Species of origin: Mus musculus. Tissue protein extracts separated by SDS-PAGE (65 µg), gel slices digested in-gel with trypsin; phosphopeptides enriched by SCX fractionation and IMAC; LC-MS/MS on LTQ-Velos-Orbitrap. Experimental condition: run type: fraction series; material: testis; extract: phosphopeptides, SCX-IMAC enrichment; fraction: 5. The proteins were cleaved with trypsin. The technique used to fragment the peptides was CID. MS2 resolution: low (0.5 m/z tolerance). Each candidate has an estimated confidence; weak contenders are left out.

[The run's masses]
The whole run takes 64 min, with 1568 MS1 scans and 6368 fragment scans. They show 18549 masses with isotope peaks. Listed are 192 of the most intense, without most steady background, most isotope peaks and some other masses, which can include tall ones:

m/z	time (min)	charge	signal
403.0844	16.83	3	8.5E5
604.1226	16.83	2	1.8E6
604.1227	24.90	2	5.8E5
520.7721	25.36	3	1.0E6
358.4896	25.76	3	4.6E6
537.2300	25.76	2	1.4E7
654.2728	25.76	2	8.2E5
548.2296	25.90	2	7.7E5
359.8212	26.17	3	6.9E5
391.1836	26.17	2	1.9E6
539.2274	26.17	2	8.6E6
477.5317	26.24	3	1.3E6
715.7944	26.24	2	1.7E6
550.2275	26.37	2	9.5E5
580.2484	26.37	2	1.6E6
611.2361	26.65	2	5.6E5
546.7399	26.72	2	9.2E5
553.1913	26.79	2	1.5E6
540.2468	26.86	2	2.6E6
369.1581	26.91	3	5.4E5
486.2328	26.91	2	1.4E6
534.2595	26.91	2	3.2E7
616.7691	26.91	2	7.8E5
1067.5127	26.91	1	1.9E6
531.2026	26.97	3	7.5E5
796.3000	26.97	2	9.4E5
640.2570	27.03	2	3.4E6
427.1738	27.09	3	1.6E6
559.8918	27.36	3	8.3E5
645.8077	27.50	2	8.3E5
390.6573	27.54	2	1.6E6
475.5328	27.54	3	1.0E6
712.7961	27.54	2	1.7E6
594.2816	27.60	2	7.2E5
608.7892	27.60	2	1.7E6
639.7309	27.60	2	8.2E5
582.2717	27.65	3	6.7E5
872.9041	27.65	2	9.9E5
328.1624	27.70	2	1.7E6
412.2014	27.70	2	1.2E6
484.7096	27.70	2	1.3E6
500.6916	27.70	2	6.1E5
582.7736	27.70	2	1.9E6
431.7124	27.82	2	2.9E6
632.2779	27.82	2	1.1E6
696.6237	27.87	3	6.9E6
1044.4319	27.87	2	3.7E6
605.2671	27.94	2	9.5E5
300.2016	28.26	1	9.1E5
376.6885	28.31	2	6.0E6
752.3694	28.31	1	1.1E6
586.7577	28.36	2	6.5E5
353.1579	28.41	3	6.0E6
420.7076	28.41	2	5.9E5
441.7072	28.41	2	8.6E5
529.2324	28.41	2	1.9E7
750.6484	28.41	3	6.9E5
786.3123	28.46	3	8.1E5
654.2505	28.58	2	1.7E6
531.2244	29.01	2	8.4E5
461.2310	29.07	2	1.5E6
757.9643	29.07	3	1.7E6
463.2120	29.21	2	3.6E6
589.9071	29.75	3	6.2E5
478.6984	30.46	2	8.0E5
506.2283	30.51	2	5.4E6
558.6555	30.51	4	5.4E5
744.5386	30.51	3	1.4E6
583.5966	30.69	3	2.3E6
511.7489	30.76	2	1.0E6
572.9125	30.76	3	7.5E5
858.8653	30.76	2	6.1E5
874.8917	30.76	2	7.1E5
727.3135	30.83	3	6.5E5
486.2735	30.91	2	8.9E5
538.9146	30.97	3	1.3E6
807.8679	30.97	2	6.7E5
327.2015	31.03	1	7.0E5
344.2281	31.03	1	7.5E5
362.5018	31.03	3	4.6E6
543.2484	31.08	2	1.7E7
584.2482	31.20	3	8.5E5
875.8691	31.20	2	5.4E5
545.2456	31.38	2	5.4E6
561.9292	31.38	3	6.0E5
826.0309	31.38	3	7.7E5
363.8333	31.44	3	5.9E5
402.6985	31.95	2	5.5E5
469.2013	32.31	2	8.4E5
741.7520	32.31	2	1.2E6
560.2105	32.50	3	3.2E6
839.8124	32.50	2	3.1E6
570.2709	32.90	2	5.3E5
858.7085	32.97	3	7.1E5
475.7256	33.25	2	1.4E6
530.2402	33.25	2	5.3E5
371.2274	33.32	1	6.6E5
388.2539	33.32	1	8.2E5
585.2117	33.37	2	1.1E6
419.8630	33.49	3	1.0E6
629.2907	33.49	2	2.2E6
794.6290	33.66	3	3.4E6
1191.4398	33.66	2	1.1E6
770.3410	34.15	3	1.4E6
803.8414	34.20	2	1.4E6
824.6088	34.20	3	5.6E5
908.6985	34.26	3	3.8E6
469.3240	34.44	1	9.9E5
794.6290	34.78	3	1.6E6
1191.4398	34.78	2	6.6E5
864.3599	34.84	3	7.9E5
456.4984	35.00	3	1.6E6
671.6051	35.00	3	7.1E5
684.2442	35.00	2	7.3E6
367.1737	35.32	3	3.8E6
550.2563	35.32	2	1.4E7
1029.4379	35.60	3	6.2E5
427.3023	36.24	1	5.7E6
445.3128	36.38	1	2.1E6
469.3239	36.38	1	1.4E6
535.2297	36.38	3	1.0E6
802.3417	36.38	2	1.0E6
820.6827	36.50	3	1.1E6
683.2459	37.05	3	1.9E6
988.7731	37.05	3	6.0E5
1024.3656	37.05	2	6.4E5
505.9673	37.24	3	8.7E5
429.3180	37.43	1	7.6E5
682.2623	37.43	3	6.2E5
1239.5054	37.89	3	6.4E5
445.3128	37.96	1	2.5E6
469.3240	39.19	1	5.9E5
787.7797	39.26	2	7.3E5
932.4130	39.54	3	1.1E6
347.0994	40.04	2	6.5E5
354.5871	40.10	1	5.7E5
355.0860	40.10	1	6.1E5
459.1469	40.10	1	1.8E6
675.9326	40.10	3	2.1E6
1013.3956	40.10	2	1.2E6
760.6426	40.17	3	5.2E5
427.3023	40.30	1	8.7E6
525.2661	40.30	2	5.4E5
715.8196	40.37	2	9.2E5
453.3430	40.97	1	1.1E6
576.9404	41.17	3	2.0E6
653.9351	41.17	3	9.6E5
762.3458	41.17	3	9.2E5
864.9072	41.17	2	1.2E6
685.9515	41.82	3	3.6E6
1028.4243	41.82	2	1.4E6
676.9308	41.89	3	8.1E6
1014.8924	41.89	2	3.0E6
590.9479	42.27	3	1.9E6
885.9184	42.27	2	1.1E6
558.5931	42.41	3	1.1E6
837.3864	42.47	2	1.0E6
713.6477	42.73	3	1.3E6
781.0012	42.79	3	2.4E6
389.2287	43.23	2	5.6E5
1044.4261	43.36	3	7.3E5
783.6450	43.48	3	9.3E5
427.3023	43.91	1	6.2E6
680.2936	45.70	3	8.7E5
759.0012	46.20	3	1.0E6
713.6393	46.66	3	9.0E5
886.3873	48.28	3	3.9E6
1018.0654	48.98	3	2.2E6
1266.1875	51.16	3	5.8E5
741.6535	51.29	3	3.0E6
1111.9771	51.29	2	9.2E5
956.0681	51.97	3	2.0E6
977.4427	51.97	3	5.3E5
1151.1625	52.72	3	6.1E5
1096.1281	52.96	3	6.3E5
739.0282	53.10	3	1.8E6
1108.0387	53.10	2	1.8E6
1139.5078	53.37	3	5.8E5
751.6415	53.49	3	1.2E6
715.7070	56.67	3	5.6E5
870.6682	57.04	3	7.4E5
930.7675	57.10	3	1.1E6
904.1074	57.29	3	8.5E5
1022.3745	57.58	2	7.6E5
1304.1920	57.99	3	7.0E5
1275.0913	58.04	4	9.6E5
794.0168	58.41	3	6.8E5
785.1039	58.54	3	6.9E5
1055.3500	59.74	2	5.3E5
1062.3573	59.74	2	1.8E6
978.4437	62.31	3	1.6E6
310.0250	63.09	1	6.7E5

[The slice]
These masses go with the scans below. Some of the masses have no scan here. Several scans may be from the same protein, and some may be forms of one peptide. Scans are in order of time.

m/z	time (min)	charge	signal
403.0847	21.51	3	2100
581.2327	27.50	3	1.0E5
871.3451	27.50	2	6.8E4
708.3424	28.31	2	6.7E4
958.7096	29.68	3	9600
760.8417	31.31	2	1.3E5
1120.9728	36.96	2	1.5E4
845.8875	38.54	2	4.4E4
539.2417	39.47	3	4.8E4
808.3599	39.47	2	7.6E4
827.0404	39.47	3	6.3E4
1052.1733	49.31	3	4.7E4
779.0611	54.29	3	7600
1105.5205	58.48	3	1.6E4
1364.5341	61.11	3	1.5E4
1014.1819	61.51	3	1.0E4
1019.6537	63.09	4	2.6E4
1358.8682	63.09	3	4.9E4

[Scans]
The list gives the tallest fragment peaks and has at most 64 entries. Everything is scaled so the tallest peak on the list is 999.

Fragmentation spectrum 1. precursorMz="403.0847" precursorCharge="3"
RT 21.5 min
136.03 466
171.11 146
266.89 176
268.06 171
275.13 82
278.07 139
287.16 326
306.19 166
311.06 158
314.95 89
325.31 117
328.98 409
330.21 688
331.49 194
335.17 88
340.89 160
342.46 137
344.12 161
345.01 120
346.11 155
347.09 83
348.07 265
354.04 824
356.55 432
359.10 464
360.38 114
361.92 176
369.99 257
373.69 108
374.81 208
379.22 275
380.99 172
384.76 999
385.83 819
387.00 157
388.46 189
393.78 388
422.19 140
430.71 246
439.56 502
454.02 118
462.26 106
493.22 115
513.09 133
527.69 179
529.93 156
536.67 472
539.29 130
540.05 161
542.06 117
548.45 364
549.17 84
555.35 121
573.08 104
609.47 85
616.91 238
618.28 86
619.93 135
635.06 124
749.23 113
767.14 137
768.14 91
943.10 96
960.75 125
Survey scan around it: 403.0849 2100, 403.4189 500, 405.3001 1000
Peptide call: unidentified

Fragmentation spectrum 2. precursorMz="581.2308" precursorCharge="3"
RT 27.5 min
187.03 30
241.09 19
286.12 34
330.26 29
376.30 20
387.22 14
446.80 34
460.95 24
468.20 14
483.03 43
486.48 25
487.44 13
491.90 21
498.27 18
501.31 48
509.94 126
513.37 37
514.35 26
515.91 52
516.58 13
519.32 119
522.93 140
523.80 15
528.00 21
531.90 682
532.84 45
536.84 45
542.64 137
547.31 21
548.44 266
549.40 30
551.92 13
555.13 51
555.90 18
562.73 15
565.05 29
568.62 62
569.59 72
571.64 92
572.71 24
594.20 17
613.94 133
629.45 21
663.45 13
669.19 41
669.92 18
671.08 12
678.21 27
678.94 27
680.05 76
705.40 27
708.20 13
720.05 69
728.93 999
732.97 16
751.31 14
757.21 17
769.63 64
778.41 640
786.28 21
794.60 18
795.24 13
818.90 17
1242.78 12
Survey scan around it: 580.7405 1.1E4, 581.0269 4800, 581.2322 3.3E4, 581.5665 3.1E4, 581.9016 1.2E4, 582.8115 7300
Peptide call: DAVTEGNHS(ph)PVSS(ph)PGK
Estimated probability: 0.95
Annotated peaks: 728.93 is y13++; 778.41 is y14++; 548.44 is p-H3PO4+++; 613.94 is y11++; 519.32 is y14+++ or y9-H2O++; 680.05 is y13-H3PO4++; 286.12 is b3+; 678.21 is y12++; 528.00 is y9++; 376.30 is y7++

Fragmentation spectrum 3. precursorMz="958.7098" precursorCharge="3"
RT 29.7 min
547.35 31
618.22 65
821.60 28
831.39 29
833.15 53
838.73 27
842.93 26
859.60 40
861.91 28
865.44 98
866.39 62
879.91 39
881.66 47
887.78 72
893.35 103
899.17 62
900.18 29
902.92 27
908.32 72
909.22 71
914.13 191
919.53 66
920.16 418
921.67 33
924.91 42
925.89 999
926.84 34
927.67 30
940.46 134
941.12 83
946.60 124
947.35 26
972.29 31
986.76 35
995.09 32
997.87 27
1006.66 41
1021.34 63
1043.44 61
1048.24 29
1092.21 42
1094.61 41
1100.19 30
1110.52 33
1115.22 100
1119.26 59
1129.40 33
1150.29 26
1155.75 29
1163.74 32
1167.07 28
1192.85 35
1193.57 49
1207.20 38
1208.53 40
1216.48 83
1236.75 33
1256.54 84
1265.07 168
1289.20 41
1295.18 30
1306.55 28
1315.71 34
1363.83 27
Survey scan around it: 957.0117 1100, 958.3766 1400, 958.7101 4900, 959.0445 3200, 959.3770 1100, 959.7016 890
Peptide call: SGSLGSSNGDS(ph)DTEREVS(ph)DSQAGQNTK as its M+1 isotope
Estimated probability: 0.60
Lower-ranked matches: SGSLGSSNGDS(ph)DTEREVSDS(ph)QAGQNTK as its M+1 isotope [0.10]; SGSLGSSNGDS(ph)DT(ph)EREVSDSQAGQNTK as its M+1 isotope [0.05]; SGSLGSSN(deam)GDS(ph)DTEREVS(ph)DSQAGQNTK [0.05]
Annotated peaks (first sequence): 925.89 is p-H3PO4+++; 1265.07 is y23++; 1115.22 is y10+; 865.44 is y15++; 1256.54 is b24++; 618.22 is y6+; 1043.44 is y19-H3PO4++; 833.15 is y8+; 1092.21 is y19++

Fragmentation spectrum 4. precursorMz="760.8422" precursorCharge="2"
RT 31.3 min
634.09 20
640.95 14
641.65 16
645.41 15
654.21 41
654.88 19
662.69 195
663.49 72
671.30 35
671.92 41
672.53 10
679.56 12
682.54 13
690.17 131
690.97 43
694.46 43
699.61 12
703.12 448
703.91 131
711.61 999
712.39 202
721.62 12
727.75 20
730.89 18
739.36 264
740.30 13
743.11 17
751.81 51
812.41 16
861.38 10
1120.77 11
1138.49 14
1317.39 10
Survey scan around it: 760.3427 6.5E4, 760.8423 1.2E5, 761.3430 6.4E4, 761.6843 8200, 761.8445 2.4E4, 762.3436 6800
Peptide call: unidentified

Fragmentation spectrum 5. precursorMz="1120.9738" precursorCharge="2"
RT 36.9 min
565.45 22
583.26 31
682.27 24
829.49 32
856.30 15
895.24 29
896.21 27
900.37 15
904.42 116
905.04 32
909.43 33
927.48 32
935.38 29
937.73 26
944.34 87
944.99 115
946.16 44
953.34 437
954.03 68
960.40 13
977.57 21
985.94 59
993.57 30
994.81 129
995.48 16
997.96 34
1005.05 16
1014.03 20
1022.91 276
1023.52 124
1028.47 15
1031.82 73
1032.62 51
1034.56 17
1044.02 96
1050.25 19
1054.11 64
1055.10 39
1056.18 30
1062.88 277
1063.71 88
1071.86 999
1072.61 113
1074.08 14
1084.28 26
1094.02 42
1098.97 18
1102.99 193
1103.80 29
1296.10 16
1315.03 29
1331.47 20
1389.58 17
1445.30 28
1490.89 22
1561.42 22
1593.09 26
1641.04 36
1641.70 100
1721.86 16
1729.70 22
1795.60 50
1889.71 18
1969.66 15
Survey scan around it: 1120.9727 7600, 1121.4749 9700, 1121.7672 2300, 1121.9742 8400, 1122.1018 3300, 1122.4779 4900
Peptide call: GPT(ph)PS(ph)PVNEQSSAFVHSSPR
Estimated probability: 0.45
Lower-ranked matches: GPTPS(ph)PVNEQSS(ph)AFVHSSPR [0.20]; GPT(ph)PSPVNEQSS(ph)AFVHSSPR [0.15]; GPTPS(ph)PVNEQS(ph)SAFVHSSPR [0.10]
Same sequence; the site is what is uncertain.
Annotated peaks (first sequence): 1071.86 is p-H3PO4++; 953.34 is y17++; 994.81 is y18-H3PO4++; 904.42 is y17-H3PO4++; 1641.70 is y15+; 1044.02 is y18++; 944.34 is y17-H2O++; 1795.60 is b16+; 829.49 is y7+; 583.26 is y5+; 682.27 is y6+; 1331.47 is y12+

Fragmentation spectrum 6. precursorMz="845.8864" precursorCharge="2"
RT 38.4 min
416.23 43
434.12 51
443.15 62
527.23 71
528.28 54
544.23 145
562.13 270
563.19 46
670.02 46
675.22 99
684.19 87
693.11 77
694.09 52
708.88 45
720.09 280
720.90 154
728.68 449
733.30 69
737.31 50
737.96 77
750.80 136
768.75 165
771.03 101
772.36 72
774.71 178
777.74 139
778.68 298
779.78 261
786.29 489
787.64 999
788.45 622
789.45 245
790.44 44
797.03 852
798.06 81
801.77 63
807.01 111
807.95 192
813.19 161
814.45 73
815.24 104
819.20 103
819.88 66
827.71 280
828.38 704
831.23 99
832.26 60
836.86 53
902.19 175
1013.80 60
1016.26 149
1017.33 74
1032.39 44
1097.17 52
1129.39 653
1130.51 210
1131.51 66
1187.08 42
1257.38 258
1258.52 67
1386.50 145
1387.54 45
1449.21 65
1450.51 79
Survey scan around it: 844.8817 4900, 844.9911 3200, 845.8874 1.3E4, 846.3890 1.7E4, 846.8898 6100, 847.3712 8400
Peptide call: LKSSTS(ph)FANIQENAT
Estimated probability: 0.25
Lower-ranked matches: LKSS(ph)TSFANIQENAT [0.25]; LKS(ph)STSFANIQENAT [0.25]; LKSST(ph)SFANIQENAT [0.20]
Same sequence; the site is what is uncertain.
Annotated peaks (first sequence): 797.03 is p-H3PO4++; 1129.39 is b10+; 786.29 is b14++; 562.13 is y5+; 1257.38 is b11+; 1130.51 is b10+ isotope; 902.19 is b8+; 813.19 is b7-H2O+; 1016.26 is b9+; 1386.50 is b12+; 544.23 is y5-H2O+; 750.80 is b13++; 831.23 is b7+; 675.22 is y6+; 684.19 is b6+; 1017.33 is b9+ isotope; 772.36 is y7-NH3+; 733.30 is b7-H3PO4+; 832.26 is b7+ isotope; 836.86 is p-H2O++; 434.12 is y4+; 737.31 is b14-H3PO4++; 563.19 is y5+ isotope; 1387.54 is b12+ isotope

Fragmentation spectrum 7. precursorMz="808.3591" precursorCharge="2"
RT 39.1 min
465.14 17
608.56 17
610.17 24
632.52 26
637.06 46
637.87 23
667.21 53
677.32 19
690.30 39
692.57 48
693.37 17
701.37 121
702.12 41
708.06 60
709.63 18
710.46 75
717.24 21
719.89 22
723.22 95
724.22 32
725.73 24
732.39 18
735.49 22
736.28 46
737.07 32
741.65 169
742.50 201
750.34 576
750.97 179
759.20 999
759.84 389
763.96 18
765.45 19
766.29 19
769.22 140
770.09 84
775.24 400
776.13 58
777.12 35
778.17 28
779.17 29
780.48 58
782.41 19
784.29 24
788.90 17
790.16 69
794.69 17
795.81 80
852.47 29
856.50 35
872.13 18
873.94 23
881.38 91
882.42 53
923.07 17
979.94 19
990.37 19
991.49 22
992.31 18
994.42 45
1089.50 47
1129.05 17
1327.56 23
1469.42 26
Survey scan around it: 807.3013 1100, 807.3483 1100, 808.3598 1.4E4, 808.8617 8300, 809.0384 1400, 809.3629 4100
Peptide call: S(ph)SSS(ph)LLASPSHIAAK
Estimated probability: 0.65
Lower-ranked matches: S(ph)SS(ph)SLLASPSHIAAK [0.10]; SS(ph)SS(ph)LLASPSHIAAK [0.10]
Same sequence; the site is what is uncertain.
Annotated peaks (first sequence): 759.20 is p-H3PO4++; 723.22 is y7+; 881.38 is y9+; 708.06 is b7-H3PO4+; 882.42 is y9+ isotope; 1089.50 is y11-H2O+; 637.06 is b6-H3PO4+; 994.42 is y10+; 724.22 is y7+ isotope; 1469.42 is b14+; 1327.56 is b12+; 717.24 is b6-H2O+

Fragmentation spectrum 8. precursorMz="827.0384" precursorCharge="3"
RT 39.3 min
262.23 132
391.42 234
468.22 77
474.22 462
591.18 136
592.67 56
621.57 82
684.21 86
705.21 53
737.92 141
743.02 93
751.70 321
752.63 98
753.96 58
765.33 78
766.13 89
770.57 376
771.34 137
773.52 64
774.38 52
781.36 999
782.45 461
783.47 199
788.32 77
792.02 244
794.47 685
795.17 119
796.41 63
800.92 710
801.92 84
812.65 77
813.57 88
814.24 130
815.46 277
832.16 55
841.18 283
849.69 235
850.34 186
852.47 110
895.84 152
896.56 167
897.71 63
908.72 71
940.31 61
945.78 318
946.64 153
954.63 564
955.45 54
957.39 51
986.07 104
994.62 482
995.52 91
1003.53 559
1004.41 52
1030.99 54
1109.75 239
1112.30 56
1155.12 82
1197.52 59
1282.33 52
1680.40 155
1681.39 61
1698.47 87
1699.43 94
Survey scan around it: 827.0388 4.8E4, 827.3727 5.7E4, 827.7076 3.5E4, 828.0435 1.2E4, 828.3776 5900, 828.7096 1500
Peptide call: SRS(ph)PT(ph)PPSAAGLGSNSAPPIPDSR
Estimated probability: 0.55
Lower-ranked matches: S(ph)RS(ph)PTPPSAAGLGSNSAPPIPDSR [0.20]; S(ph)RSPT(ph)PPSAAGLGSNSAPPIPDSR [0.05]; SRS(ph)PTPPS(ph)AAGLGSNSAPPIPDSR [0.05]
Same sequence; the site is what is uncertain.
Annotated peaks (first sequence): 781.36 is y7+; 800.92 is b17-H3PO4++; 794.47 is p-H3PO4+++; 954.63 is b20-H3PO4++; 1003.53 is b20++; 994.62 is b20-H2O++; 474.22 is y4+; 782.45 is y7+ isotope; 770.57 is b15++; 1109.75 is b22++ or y22-H2O++; 391.42 is y7++; 850.34 is b17++; 895.84 is y19++; 591.18 is b5-H3PO4+; 262.23 is y2+; 814.24 is b16++; 852.47 is y8+; 986.07 is y21-H3PO4++; 1699.43 is b17+ isotope; 1698.47 is b17+; 684.21 is y6+ or y14++; 621.57 is b13-H3PO4++; 765.33 is b16-H3PO4++; 1197.52 is y12+; 1112.30 is b10+; 592.67 is b12-H3PO4++; 1282.33 is b12+

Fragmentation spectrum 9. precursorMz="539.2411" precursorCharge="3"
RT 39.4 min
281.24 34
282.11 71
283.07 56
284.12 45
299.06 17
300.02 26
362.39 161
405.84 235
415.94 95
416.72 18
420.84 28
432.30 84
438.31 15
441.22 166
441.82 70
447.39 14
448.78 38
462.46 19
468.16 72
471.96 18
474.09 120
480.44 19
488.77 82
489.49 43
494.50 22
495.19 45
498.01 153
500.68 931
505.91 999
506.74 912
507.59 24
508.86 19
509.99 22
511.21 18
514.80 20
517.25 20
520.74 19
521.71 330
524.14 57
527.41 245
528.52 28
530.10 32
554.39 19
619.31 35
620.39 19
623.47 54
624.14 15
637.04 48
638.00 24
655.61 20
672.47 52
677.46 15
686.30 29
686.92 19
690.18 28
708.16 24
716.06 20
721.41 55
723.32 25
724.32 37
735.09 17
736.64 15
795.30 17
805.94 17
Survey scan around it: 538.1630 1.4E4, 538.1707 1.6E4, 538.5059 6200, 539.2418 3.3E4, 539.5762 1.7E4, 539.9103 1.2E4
Peptide call: SSS(ph)S(ph)LLASPSHIAAK
Estimated probability: 0.70
Lower-ranked matches: S(ph)SSS(ph)LLASPSHIAAK [0.05]; SS(ph)SS(ph)LLASPSHIAAK [0.05]
Same sequence; the site is what is uncertain.
Annotated peaks (first sequence): 405.84 is y8++; 441.22 is y9++; 362.39 is y7++; 498.01 is y10++; 432.30 is y9-H2O++; 488.77 is y10-H2O++; 524.14 is b5-H3PO4+; 721.41 is y13++; 672.47 is y13-H3PO4++; 686.30 is b14-H3PO4++; 723.32 is y7+; 716.06 is y14-H3PO4++; 795.30 is b8-H3PO4+

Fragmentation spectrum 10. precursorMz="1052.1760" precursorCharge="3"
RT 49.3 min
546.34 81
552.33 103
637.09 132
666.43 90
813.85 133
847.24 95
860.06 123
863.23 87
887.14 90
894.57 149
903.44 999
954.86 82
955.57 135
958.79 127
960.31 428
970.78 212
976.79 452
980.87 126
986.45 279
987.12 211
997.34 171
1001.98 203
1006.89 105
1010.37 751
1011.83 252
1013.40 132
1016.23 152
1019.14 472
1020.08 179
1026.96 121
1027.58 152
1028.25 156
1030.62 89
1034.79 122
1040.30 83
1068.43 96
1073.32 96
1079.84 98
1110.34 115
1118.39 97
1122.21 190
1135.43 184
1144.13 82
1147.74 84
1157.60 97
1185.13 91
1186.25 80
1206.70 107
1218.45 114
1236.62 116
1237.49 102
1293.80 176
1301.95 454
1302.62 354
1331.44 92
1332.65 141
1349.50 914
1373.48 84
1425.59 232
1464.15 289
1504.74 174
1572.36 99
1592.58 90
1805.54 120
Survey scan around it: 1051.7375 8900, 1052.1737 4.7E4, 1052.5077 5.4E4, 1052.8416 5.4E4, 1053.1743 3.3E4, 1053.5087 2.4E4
Peptide call: NLPVQPSAQTVTLPTGYSSESC(cam)SLSNMASK
Estimated probability: 0.90
Annotated peaks: 903.44 is y17++; 1349.50 is b13+; 1010.37 is y19++; 1301.95 is y25++; 960.31 is y18++; 1464.15 is y28++; 1425.59 is b27++; 1135.43 is b11+; 1504.74 is b29++; 997.34 is y9+; 1332.65 is b13-NH3+; 637.09 is y6+; 1026.96 is b20-H2O++; 1805.54 is y17+; 1236.62 is b12+; 1110.34 is y21++; 1218.45 is b12-H2O+; 552.33 is b5+; 1237.49 is b12+ isotope; 1079.84 is b21++; 1118.39 is b11-NH3+

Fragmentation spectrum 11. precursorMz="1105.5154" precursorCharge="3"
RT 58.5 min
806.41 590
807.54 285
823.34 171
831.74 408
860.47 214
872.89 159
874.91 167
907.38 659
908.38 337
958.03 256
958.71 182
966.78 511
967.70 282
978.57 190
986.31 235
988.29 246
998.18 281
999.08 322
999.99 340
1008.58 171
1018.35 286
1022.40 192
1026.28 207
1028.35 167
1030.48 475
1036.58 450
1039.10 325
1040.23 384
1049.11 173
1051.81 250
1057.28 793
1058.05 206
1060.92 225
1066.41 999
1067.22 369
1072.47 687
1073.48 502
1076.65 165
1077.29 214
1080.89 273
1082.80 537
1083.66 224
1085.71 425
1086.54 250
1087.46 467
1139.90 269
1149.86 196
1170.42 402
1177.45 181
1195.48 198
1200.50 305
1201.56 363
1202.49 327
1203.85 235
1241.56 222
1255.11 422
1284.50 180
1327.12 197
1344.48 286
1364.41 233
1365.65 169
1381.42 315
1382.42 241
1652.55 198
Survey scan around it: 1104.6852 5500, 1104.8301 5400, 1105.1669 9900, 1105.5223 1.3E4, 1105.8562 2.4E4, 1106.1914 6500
Peptide call: IASSSSENNFLSGSPSSPMGDILQ(deam)TPQFQMR
Estimated probability: 0.65
Lower-ranked matches: IASSSSENN(deam)FLSGSPSSPMGDILQTPQFQMR [0.10]; IASSSSEN(deam)NFLSGSPSSPMGDILQTPQFQMR [0.10]
Same sequence; the site is what is uncertain.
Annotated peaks (first sequence): 907.38 is y7+; 806.41 is y6+; 1082.80 is y20++; 1036.58 is y8+; 1255.11 is b25++; 908.38 is y7+ isotope; 1381.42 is b14+; 807.54 is y6+ isotope; 1139.90 is y21++ or b23++; 1382.42 is b14+ isotope; 1195.48 is b24-H2O++; 1652.55 is b17+; 1327.12 is y24++

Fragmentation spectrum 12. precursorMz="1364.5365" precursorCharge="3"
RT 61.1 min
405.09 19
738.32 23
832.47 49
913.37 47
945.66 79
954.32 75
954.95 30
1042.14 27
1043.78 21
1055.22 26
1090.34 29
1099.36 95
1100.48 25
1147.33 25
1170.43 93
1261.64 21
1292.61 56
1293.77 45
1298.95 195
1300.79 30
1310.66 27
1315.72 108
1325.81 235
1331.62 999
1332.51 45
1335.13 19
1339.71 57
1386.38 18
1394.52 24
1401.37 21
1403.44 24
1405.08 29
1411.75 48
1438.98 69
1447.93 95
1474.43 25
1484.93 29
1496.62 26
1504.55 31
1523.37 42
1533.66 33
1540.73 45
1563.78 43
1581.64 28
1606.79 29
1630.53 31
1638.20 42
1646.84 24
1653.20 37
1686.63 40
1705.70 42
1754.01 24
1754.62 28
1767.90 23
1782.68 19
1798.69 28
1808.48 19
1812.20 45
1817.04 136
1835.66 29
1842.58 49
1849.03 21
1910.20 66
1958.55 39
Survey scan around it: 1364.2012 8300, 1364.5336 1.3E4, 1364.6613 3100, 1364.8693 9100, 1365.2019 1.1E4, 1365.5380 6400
Peptide call: SKQDPYIDSLS(ph)GS(ph)EDEASNPFC(cam)FWAGENTNDM(ox)FR as its M+1 isotope
Estimated probability: 0.30
Lower-ranked matches: SKQDPYIDS(ph)LS(ph)GSEDEASNPFC(cam)FWAGENTNDM(ox)FR as its M+1 isotope [0.30]; SKQDPYIDS(ph)LSGS(ph)EDEASNPFC(cam)FWAGENTNDM(ox)FR as its M+1 isotope [0.15]; SKQDPYIDSLS(ph)GS(ph)EDEASN(deam)PFC(cam)FWAGENTNDM(ox)FR [0.05]
Annotated peaks (first sequence): 1331.62 is p-H3PO4+++; 1817.04 is y30++; 1099.36 is y9+; 1447.93 is b25-H3PO4++; 1170.43 is y10+; 954.32 is y15++; 1910.20 is b33-H3PO4++; 913.37 is y7+; 1540.73 is b27-H3PO4++; 1686.63 is y28++; 1090.34 is y18++; 1496.62 is b25++; 1055.22 is y17++; 1100.48 is y9+ isotope; 1043.78 is b19-H3PO4++; 1782.68 is b15+

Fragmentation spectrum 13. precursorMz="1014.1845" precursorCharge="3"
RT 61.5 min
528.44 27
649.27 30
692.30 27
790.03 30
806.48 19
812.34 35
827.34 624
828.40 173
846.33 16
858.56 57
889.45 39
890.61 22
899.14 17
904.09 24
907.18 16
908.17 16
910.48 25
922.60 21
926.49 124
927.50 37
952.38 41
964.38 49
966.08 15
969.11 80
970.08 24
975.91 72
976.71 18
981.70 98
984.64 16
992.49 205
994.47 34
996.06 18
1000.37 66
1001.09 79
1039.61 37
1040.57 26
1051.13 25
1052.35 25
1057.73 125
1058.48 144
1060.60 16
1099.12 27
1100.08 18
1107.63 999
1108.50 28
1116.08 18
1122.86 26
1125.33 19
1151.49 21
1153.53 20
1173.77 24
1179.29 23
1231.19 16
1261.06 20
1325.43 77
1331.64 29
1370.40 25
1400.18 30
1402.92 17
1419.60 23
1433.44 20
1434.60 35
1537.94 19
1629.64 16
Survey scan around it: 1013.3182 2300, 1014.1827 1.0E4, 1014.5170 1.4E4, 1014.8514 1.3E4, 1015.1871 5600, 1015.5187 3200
Peptide call: IQPYFYPTDSIPEYSSILVPNVDNIR
Estimated probability: 0.90
Annotated peaks: 1107.63 is b19++; 827.34 is y7+; 992.49 is b8-H2O+ or b17-H2O++; 828.40 is y7+ isotope; 1058.48 is b18++; 926.49 is y8+; 858.56 is y15++; 1039.61 is y9+; 927.50 is y8+ isotope; 812.34 is b6+; 649.27 is b5+; 1400.18 is y24++; 1040.57 is y9+ isotope

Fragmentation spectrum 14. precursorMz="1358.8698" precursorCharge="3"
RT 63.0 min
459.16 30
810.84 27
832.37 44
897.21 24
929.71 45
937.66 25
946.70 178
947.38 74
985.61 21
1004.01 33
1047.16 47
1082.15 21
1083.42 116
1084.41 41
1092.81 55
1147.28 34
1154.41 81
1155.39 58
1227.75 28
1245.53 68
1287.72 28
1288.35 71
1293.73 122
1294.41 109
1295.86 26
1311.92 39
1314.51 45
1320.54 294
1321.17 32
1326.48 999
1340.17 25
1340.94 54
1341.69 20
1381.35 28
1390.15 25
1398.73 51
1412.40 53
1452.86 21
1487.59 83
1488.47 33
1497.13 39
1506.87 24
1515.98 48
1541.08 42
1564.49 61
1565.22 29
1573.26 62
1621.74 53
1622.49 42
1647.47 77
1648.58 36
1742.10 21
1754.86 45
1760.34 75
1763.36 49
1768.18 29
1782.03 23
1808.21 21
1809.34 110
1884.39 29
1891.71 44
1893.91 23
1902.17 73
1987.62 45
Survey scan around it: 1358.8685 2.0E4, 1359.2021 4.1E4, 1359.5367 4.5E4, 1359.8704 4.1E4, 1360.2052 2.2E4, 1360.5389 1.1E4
Peptide call: SKQDPYIDSLS(ph)GS(ph)EDEASNPFC(cam)FWAGENTNDMFR
Estimated probability: 0.35
Lower-ranked matches: SKQDPYIDS(ph)LSGS(ph)EDEASNPFC(cam)FWAGENTNDMFR [0.35]; SKQDPYIDS(ph)LS(ph)GSEDEASNPFC(cam)FWAGENTNDMFR [0.15]; SKQDPYIDSLS(ph)GSEDEAS(ph)NPFC(cam)FWAGENTNDMFR [0.05]
Same sequence; the site is what is uncertain.
Annotated peaks (first sequence): 1326.48 is p-H3PO4+++; 946.70 is y15++; 1083.42 is y9+; 1294.41 is b22++; 1487.59 is y12+; 1154.41 is y10+; 947.38 is b8+; 1902.17 is b33-H3PO4++; 1245.53 is b22-H3PO4++; 1573.26 is y27-H3PO4++; 1564.49 is y26++; 1155.39 is y10+ isotope; 1314.51 is b11+; 832.37 is b7+; 1891.71 is y15+; 1541.08 is b27-H3PO4++; 1084.41 is y9+ isotope; 1488.47 is y12+ isotope; 459.16 is b4+; 897.21 is y7+

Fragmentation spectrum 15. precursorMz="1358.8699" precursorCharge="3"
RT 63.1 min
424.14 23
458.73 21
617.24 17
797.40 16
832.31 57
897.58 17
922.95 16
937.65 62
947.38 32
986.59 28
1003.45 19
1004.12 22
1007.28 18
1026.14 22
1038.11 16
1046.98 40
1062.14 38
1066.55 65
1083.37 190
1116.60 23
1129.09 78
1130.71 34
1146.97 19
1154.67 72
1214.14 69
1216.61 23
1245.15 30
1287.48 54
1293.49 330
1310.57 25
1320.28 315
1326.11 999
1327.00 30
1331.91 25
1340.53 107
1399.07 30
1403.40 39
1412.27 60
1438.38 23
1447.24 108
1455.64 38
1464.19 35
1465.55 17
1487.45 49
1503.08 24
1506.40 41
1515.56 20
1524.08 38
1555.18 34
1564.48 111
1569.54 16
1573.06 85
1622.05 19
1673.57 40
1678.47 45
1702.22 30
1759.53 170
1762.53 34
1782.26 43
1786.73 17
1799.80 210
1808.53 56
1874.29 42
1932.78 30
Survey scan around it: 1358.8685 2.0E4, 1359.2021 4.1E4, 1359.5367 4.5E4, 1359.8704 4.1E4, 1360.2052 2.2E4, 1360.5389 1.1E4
Peptide call: SKQDPYIDSLS(ph)GS(ph)EDEASNPFC(cam)FWAGENTNDMFR
Estimated probability: 0.40
Lower-ranked matches: SKQDPYIDS(ph)LSGS(ph)EDEASNPFC(cam)FWAGENTNDMFR [0.35]; SKQDPYIDSLS(ph)GSEDEAS(ph)NPFC(cam)FWAGENTNDMFR [0.10]; SKQDPYIDS(ph)LSGSEDEAS(ph)NPFC(cam)FWAGENTNDMFR [0.05]
Same sequence; the site is what is uncertain.
Annotated peaks (first sequence): 1326.11 is p-H3PO4+++; 1799.80 is y30-H2O++; 1083.37 is y9+; 1759.53 is y30-H3PO4++; 1564.48 is y26++; 1447.24 is b25-H3PO4++; 1340.53 is y11+; 1573.06 is y27-H3PO4++; 1412.27 is b24-H3PO4++; 832.31 is b7+; 1808.53 is y30++; 1678.47 is y28++; 1046.98 is y17++; 1762.53 is b31-H3PO4++; 947.38 is b8+; 986.59 is b18-H3PO4++; 1331.91 is y23-H3PO4++; 1216.61 is b11-H3PO4+; 1515.56 is y26-H3PO4++; 1569.54 is b14-H3PO4+

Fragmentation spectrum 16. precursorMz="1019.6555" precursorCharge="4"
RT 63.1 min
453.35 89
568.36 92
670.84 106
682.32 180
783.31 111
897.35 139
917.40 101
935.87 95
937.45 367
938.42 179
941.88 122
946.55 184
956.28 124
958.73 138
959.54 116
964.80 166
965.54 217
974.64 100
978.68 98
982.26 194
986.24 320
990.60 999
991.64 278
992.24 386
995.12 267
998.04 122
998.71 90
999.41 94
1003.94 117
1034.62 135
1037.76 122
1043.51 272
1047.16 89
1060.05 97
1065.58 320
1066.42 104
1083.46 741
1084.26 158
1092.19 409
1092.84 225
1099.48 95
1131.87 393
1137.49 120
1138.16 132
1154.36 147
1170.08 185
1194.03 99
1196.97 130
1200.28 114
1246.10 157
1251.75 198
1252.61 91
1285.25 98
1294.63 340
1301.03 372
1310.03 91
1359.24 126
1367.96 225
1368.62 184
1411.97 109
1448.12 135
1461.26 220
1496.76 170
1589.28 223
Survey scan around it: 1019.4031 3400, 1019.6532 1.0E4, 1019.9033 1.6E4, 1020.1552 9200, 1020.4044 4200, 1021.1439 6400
Peptide call: SKQDPYIDSLS(ph)GS(ph)EDEASNPFC(cam)FWAGENTNDMFR as its M+1 isotope
Estimated probability: 0.30
Lower-ranked matches: SKQDPYIDS(ph)LSGS(ph)EDEASNPFC(cam)FWAGENTNDMFR as its M+1 isotope [0.15]; SKQDPYIDS(ph)LS(ph)GSEDEASNPFC(cam)FWAGENTNDMFR as its M+1 isotope [0.15]
Same sequence; the site is what is uncertain.
Annotated peaks (first sequence): 1083.46 is y9+; 992.24 is b17++; 1294.63 is b22++; 986.24 is b18-H3PO4++; 1043.51 is b19-H3PO4++; 995.12 is p-H3PO4++++; 1367.96 is b23++; 1092.84 is b19++; 1461.26 is b24++; 946.55 is y15++; 682.32 is y5+; 1496.76 is b25++; 1154.36 is y10+; 897.35 is y7+; 1034.62 is b9+; 1359.24 is b23-H2O++; 956.28 is b16++; 1137.49 is y10-NH3+; 783.31 is y6+; 1411.97 is b24-H3PO4++; 670.84 is y11++; 568.36 is y4+; 453.35 is y3+; 1047.16 is y17++

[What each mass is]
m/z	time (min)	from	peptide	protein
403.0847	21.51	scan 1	not assigned	-
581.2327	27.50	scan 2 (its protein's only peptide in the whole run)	DAVTEGNHS(ph)PVSS(ph)PGK	Sphkap (rests on one peptide)
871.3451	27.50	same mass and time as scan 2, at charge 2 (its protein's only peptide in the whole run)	DAVTEGNHS(ph)PVSS(ph)PGK	Sphkap (rests on one peptide)
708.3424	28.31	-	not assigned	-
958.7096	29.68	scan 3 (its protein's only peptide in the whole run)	SGSLGSSNGDS(ph)DTEREVS(ph)DSQAGQNTK as its M+1 isotope (modification uncertain)	Hirip3 (rests on one peptide)
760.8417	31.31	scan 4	not assigned	-
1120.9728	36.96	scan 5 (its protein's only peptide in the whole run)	GPT(ph)PS(ph)PVNEQSSAFVHSSPR (site uncertain)	Jcad (rests on one peptide)
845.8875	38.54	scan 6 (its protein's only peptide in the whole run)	LKSSTS(ph)FANIQENAT (site uncertain)	Ostm1 (rests on one peptide)
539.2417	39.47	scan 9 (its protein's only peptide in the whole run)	SSS(ph)S(ph)LLASPSHIAAK (uncertain)	Esyt2, if the peptide is right (rests on one peptide)
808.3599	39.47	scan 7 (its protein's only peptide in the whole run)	S(ph)SSS(ph)LLASPSHIAAK (site uncertain)	Esyt2 (rests on one peptide)
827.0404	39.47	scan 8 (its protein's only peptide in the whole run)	SRS(ph)PT(ph)PPSAAGLGSNSAPPIPDSR (site uncertain)	Cherp (rests on one peptide)
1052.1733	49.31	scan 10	NLPVQPSAQTVTLPTGYSSESC(cam)SLSNMASK	Adad1
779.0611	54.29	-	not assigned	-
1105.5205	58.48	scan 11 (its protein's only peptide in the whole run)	IASSSSENNFLSGSPSSPMGDILQ(deam)TPQFQMR (site uncertain)	Numa1 (rests on one peptide)
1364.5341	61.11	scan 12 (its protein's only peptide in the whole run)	SKQDPYIDSLS(ph)GS(ph)EDEASNPFC(cam)FWAGENTNDM(ox)FR as its M+1 isotope (modification uncertain)	Gprasp2 (rests on one peptide)
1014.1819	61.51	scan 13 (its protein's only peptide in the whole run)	IQPYFYPTDSIPEYSSILVPNVDNIR	Dnah8 (rests on one peptide)
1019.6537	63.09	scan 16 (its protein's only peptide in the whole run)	SKQDPYIDSLS(ph)GS(ph)EDEASNPFC(cam)FWAGENTNDMFR as its M+1 isotope (only a guess)	Gprasp2, if the peptide is right (rests on one peptide)
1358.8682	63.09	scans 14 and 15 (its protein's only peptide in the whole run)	SKQDPYIDSLS(ph)GS(ph)EDEASNPFC(cam)FWAGENTNDMFR (site uncertain)	Gprasp2 (rests on one peptide)